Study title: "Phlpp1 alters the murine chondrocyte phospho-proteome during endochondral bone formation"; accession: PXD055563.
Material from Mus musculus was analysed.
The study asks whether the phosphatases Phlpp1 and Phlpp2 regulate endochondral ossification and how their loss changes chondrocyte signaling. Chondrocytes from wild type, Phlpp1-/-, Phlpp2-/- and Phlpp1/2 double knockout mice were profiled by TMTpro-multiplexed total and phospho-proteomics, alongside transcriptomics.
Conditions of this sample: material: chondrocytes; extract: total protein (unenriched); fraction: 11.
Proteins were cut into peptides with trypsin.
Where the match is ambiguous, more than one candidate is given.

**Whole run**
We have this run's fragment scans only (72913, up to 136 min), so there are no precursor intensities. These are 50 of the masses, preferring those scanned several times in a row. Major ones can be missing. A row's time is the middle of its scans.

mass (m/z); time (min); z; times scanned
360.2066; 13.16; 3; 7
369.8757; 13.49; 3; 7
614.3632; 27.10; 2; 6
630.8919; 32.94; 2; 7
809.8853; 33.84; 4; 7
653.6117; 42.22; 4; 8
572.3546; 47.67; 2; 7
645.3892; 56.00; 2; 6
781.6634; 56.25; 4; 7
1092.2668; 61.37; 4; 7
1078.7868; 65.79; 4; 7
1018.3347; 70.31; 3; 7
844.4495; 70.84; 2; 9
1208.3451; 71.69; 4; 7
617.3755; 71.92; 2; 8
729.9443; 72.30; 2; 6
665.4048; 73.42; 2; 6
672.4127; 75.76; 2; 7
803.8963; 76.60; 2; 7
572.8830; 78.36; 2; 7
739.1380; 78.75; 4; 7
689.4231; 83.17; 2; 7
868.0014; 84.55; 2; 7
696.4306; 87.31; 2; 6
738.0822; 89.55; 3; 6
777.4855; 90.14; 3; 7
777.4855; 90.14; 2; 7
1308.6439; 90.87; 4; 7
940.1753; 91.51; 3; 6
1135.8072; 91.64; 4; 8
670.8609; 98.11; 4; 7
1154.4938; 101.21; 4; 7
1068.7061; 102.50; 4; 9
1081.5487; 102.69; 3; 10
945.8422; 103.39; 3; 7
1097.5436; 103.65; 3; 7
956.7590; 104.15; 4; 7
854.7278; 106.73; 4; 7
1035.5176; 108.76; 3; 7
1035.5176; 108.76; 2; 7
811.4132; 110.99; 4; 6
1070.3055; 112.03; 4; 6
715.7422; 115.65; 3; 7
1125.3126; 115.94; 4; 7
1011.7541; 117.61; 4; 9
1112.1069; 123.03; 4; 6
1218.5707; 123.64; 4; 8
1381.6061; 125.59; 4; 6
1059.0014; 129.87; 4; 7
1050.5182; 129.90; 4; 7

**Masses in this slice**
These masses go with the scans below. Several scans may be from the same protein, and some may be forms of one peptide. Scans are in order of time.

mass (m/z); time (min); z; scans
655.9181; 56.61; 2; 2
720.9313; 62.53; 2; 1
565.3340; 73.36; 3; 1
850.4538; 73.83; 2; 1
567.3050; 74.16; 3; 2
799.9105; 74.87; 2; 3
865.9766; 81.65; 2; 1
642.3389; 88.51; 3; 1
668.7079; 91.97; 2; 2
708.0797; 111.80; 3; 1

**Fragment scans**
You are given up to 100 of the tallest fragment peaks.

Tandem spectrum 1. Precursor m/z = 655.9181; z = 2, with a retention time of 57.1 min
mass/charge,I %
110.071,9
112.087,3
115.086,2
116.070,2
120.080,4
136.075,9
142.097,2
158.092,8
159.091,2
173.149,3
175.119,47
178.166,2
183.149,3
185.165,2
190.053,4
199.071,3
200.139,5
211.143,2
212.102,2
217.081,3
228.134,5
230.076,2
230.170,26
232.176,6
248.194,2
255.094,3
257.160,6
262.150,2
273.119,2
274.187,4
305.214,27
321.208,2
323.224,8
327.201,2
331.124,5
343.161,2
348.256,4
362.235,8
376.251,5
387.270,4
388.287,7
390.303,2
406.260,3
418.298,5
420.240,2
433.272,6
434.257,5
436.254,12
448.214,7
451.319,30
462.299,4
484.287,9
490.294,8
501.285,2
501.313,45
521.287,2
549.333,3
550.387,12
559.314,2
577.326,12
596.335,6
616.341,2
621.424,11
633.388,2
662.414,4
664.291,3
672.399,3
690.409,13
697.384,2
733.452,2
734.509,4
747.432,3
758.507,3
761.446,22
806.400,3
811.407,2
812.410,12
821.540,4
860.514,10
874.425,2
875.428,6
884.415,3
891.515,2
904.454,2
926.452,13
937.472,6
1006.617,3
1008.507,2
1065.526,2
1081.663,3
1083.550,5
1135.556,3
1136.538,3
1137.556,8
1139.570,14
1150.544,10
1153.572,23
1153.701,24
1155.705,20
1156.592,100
Proposed peptide: (tmtpro)-GQSLAVK(tmtpro)
Conf.: 99%
What each peak is: whole tag (305.214); b(1) (362.235); y(1) (451.319); a(2) (462.299); b(2) (490.294); a(3) (549.333); y(2) (550.387); b(3)-H2O (559.314); b(3) (577.326); y(3) (621.424); a(4) (662.414); b(4)-H2O (672.399); b(4) (690.409); a(5) (733.452); y(4) (734.509); b(5) (761.446); y(5) (821.540); b(6) (860.514)

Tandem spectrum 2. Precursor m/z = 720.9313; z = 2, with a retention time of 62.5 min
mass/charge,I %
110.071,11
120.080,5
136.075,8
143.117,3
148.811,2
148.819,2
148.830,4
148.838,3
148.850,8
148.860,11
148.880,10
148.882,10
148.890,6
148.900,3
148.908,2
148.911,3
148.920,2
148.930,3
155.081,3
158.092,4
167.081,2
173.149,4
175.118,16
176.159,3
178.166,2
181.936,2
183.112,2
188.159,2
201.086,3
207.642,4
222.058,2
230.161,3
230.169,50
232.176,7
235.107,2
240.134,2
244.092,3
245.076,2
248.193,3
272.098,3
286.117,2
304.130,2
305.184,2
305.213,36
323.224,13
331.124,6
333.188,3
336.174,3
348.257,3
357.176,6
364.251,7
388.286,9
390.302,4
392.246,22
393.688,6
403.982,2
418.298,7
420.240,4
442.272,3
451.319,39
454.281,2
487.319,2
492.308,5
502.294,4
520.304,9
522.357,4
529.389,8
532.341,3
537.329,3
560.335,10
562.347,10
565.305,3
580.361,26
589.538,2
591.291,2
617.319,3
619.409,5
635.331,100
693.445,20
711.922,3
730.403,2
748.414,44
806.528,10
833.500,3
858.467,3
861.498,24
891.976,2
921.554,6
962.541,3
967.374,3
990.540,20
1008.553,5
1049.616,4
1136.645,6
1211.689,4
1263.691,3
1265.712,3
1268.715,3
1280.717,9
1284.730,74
Proposed peptide: (tmtpro)-SQDIIEK(tmtpro)
Conf.: 99%
What each peak is: internal QD (244.092); whole tag (305.213); internal QDI (357.176); a(1) (364.251); b(1) (392.246); y(1) (451.319); a(2) (492.308); b(2)-H2O (502.294); b(2) (520.304); y(2)-H2O (562.347); y(2) (580.361); b(3)-H2O (617.319); b(3) (635.331); y(3) (693.445); p-H2O++ (711.922); b(4)-H2O (730.403); b(4) (748.414); y(4) (806.528); a(5) (833.500); b(5) (861.498); y(5) (921.554); a(6) (962.541); b(6) (990.540); y(6) (1049.616)

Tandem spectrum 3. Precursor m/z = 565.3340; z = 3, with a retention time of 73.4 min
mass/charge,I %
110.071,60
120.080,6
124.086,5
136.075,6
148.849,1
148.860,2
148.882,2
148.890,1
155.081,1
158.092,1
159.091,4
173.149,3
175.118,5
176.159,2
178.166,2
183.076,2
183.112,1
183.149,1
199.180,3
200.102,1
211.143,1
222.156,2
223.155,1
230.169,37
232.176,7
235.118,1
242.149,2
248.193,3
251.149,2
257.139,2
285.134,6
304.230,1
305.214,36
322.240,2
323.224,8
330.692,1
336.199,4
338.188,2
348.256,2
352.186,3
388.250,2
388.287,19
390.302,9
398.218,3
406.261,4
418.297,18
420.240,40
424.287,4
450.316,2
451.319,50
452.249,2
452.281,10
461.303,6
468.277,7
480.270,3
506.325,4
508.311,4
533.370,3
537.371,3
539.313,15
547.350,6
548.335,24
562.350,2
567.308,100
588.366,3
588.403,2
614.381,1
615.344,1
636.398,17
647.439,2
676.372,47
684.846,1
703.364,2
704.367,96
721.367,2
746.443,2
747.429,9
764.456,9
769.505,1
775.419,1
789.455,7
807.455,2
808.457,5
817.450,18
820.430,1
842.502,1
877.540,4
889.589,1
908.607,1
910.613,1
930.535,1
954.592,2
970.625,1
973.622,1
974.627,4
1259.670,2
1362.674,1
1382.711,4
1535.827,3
Proposed peptide: (tmtpro)-DFHLIQANK(tmtpro)
Conf.: 99%
What each peak is: immonium H (110.071); immonium F (120.080); internal QA (200.102); internal HL-CO (223.155); internal IQ (242.149); internal HL (251.149); internal FH-CO (257.139); internal FH (285.134); whole tag (305.214); internal FHL (398.218); b(1) (420.240); y(1) (451.319); a(2) (539.313); y(2)-H2O (547.350); y(2)-NH3 (548.335); b(2) (567.308); y(3) (636.398); a(3) (676.372); b(3) (704.367); y(4)-H2O (746.443); y(4)-NH3 (747.429); y(4) (764.456); a(4) (789.455); b(4) (817.450); y(5) (877.540); b(5) (930.535)

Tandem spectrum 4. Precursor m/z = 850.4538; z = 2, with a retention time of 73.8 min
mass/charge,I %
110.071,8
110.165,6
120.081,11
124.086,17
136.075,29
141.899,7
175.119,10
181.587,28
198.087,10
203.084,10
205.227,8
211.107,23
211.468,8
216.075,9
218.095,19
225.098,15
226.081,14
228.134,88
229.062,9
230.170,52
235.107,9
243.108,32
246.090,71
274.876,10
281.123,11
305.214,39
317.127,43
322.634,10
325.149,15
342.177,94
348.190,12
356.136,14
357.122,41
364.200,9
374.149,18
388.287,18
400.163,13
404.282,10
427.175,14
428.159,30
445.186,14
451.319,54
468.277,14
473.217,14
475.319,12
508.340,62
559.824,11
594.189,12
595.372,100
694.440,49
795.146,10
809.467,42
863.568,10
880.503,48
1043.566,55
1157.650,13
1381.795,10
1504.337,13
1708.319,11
Proposed peptide: VQNMALYADVSGK(tmtpro)
Conf.: 99%
What each peak is: immonium Y (136.075); internal MA (203.084); b(2)-NH3 (211.107); internal NM-CO (218.095); b(2) (228.134); internal YA (235.107); internal QN (243.108); internal NM (246.090); whole tag (305.214); internal NMA (317.127); b(3)-NH3 (325.149); b(3) (342.177); internal ALY (348.190); internal QNM (374.149); internal QNMA (445.186); y(1) (451.319); b(4) (473.217); y(2) (508.340); y(3) (595.372); y(4) (694.440); y(5) (809.467); y(6) (880.503); y(7) (1043.566)

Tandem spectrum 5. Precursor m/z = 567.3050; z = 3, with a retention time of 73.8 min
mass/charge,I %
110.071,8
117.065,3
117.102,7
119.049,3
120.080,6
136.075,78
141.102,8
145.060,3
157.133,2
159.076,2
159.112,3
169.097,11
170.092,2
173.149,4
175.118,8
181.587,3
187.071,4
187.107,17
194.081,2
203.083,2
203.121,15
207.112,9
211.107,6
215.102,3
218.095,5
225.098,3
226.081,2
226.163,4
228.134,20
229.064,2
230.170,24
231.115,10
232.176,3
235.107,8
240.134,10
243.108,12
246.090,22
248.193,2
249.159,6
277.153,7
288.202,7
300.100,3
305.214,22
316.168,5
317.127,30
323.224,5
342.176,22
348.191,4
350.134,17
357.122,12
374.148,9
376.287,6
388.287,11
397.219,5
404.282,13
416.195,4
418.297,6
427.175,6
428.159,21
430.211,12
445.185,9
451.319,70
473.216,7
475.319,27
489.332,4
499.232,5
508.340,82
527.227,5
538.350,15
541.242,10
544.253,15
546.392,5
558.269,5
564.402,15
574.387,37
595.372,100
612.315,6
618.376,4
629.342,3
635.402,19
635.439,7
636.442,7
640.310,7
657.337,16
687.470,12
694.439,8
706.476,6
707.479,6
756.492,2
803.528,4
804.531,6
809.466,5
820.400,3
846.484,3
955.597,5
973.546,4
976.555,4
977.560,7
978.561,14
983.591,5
The same neutral mass as scan 4, at another charge and at about the same time. Recurring here: that scan's b(2), b(3), b(4), y(1), y(2), y(3), y(4) and y(5).
Proposed peptide: VQNMALYADVSGK(tmtpro)
Conf.: 99%
What each peak is: immonium Y (136.075); b(2)-NH3 (211.107); y(1)++ (226.163); b(2) (228.134); whole tag (305.214); internal MAL (316.168); internal NMA (317.127); b(3) (342.176); internal ALY (348.191); internal YAD (350.134); internal QNM (374.148); internal NMAL (430.211); internal QNMA (445.185); y(1) (451.319); b(4) (473.216); y(2) (508.340); b(5)-NH3 (527.227); b(5) (544.253); y(3) (595.372); a(6) (629.342); b(6)-NH3 (640.310); b(6) (657.337); y(4) (694.439); y(5) (809.466); b(7) (820.400)

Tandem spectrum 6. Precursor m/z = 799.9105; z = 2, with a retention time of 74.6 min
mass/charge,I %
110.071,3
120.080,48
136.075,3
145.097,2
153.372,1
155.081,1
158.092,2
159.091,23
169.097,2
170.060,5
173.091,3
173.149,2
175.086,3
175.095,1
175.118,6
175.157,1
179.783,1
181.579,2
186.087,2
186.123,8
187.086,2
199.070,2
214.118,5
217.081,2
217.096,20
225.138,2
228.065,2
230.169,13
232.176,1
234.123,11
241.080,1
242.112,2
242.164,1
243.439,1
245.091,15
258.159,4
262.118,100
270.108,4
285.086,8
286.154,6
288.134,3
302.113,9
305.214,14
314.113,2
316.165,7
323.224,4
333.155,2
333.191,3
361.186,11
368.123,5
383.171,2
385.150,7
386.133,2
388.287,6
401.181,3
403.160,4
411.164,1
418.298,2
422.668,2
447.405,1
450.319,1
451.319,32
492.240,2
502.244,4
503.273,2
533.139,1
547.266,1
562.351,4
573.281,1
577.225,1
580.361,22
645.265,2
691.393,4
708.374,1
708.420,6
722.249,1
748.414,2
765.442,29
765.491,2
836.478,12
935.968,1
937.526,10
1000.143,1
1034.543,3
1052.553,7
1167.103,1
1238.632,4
Proposed peptide: FNVWDTAGQEK(tmtpro)
Conf.: 99%
What each peak is: immonium F (120.080); internal TA-CO (145.097); internal TA-H2O (155.081); internal GQ-CO (158.092); immonium W (159.091); internal TA (173.091); internal GQ (186.087); internal NV-CO (186.123); internal DT-H2O (199.070); internal NV (214.118); internal DT (217.081); a(2) (234.123); b(2)-NH3 (245.091); internal VW-CO (258.159); b(2) (262.118); internal VW (286.154); internal WD (302.113); whole tag (305.214); a(3) (333.191); b(3) (361.186); internal WDT-H2O (385.150); internal VWD (401.181); internal WDT (403.160); y(1) (451.319); b(4) (547.266); y(2)-H2O (562.351); y(2) (580.361); b(5)-NH3 (645.265); y(3)-NH3 (691.393); y(3) (708.420); y(4)-NH3 (748.414); y(4) (765.442); y(5) (836.478); y(6) (937.526); y(7)-H2O (1034.543); y(7) (1052.553); y(8) (1238.632)

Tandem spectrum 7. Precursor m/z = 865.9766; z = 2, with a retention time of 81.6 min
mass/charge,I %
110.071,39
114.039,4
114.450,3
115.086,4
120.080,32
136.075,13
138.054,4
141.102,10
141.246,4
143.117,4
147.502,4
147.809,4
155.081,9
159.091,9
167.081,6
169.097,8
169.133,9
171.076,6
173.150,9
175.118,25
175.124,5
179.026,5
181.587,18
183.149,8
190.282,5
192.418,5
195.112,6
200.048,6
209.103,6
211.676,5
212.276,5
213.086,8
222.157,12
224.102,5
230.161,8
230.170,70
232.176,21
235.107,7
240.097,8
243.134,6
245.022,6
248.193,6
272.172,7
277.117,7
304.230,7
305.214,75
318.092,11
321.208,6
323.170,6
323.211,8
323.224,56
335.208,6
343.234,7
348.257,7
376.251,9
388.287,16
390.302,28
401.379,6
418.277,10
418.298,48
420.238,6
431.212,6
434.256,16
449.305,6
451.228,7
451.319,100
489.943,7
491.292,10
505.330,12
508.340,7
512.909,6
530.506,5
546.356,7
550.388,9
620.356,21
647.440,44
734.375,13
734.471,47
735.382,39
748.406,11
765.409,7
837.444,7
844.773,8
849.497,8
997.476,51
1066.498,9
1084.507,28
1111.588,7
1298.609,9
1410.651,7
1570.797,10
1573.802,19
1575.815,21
Proposed peptide: (tmtpro)-LSDDFDSPVK(tmtpro)
Conf.: 99%
What each peak is: immonium F (120.080); whole tag (305.214); internal SDD (318.092); a(1) (390.302); b(1) (418.298); y(1) (451.319); b(2) (505.330); y(2) (550.388); b(3) (620.356); y(3) (647.440); y(4) (734.471); b(4) (735.382); y(5) (849.497); b(6) (997.476); b(7)-H2O (1066.498); b(7) (1084.507); y(7) (1111.588)

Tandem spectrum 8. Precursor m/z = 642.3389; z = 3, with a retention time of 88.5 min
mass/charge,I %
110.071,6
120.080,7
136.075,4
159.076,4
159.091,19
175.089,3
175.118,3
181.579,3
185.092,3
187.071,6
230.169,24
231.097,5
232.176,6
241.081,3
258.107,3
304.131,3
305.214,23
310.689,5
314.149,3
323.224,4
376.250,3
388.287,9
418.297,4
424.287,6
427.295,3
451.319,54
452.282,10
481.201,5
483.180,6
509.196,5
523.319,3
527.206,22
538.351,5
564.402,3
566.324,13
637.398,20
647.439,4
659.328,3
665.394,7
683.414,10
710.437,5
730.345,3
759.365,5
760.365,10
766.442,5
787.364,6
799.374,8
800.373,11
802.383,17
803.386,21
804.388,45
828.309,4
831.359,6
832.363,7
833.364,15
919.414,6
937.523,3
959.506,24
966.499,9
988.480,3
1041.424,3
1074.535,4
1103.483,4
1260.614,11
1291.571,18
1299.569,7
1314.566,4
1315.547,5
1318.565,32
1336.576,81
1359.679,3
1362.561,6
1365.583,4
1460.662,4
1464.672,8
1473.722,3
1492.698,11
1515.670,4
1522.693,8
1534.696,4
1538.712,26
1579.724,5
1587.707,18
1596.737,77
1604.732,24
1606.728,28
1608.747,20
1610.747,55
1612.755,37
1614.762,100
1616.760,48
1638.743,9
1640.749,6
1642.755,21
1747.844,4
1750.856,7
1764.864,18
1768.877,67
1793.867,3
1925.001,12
Proposed peptide: (tmtpro)-FNVWDTAGQEK(tmtpro) and a sodium ion in place of a proton (+21.982 Da), position not fixed by the fragments
Conf.: 40%
Lower-ranked matches: another sequence or form (confidence 60%)
What each peak is: immonium F (120.080); immonium W (159.091); whole tag (305.214); a(1) (424.287); y(1) (451.319); b(1) (452.282); b(2) (566.324); a(3) (637.398); b(3) (665.394); y(6) (959.506); b(5) (966.499); y(7) (1074.535); y(8) (1260.614); y(9) (1359.679); y(10) (1473.722); p (1925.001)

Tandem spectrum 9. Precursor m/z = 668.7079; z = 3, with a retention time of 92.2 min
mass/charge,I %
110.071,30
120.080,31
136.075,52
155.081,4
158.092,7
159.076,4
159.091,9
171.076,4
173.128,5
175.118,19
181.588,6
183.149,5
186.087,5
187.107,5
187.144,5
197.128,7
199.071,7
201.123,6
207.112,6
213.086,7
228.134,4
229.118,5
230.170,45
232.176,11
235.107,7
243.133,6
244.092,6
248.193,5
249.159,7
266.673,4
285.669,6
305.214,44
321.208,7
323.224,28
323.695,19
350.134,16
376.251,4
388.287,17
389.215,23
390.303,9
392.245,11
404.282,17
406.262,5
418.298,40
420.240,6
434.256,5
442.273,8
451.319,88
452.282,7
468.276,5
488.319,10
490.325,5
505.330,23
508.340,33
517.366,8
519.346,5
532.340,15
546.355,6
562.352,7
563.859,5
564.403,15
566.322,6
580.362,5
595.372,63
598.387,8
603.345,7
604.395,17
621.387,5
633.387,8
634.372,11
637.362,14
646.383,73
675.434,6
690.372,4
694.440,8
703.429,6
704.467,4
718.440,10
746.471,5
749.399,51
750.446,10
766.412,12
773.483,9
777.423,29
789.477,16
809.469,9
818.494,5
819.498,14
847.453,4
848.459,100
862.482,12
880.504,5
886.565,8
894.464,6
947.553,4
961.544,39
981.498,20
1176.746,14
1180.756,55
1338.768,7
Compared with scan 5, the neutral mass is about 304.21 Da heavier. Shared peaks include scan 5's y(1), y(2), y(3), y(4) and y(5). Shifted by that mass: scan 5's b(2) to 532.340, b(3) to 646.383, b(4) to 777.423, b(5) to 848.459, b(6) to 961.544.
Proposed peptide: (tmtpro)-VQNMALYADVSGK(tmtpro)
Conf.: 99%
What each peak is: immonium Y (136.075); whole tag (305.214); internal YAD (350.134); b(1) (404.282); y(1) (451.319); y(2) (508.340); b(2) (532.340); y(3) (595.372); b(3) (646.383); y(4) (694.440); b(4) (777.423); y(5) (809.469); b(5) (848.459); y(6) (880.504); b(6) (961.544)

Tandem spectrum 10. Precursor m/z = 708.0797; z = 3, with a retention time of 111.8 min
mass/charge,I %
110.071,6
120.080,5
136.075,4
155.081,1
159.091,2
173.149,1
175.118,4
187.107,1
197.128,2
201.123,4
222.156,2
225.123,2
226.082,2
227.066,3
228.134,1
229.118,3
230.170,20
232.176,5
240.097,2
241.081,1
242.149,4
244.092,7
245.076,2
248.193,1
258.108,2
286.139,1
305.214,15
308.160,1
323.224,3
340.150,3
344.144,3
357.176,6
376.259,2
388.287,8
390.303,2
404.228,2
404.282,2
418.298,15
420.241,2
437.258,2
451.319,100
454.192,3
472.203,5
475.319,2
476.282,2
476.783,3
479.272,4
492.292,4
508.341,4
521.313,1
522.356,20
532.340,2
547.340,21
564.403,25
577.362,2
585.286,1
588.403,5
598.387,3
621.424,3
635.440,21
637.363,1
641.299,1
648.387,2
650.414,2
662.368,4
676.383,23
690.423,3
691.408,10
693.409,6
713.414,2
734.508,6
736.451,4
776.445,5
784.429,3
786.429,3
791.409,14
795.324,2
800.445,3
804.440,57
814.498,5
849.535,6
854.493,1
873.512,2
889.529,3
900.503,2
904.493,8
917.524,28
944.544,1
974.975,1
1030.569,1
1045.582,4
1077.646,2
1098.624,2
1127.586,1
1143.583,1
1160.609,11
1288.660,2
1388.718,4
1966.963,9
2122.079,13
Proposed peptide: (tmtpro)-LEEQLQDLDVALK(tmtpro)
Conf.: 99%
What each peak is: internal DL-CO (201.123); internal DL (229.118); internal EQ-H2O (240.097); internal QL (242.149); internal QD (244.092); internal EQ (258.108); internal DVA (286.139); whole tag (305.214); internal DLD (344.144); internal LQD (357.176); a(1) (390.303); b(1) (418.298); y(1) (451.319); internal QDLD (472.203); b(2) (547.340); y(2) (564.403); y(3) (635.440); a(3) (648.387); b(3) (676.383); y(4) (734.508); a(4) (776.445); b(4)-H2O (786.429); b(4) (804.440); y(5) (849.535); a(5) (889.529); b(5)-NH3 (900.503); b(5) (917.524); b(6) (1045.582); y(7) (1077.646); b(7)-NH3 (1143.583); b(7) (1160.609); b(9) (1388.718)

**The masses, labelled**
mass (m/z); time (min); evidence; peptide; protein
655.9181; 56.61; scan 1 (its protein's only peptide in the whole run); (tmtpro)-GQSLAVK(tmtpro); Banp (rests on one peptide)
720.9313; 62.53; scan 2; (tmtpro)-SQDIIEK(tmtpro); Rsf1
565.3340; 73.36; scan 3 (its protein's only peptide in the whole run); (tmtpro)-DFHLIQANK(tmtpro); Mier1 (rests on one peptide)
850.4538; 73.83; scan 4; VQNMALYADVSGK(tmtpro); Ssr4
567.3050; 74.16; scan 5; VQNMALYADVSGK(tmtpro); Ssr4
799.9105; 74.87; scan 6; FNVWDTAGQEK(tmtpro); Ran (or a close relative)
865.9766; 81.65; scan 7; (tmtpro)-LSDDFDSPVK(tmtpro); Rsf1
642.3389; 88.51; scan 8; (tmtpro)-FNVWDTAGQEK(tmtpro) and a sodium ion in place of a proton (+21.982 Da), position not fixed by the fragments (only a guess); Ran (or a close relative), if the peptide is right
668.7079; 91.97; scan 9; (tmtpro)-VQNMALYADVSGK(tmtpro); Ssr4
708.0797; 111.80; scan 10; (tmtpro)-LEEQLQDLDVALK(tmtpro); Rsf1

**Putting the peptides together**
- Scans 2, 7 and 10: 3 peptides of Remodeling and spacing factor 1 (Rsf1, E9PWW9). These scans cover residues 364-370, 395-404 and 950-962 of its 1441 residues.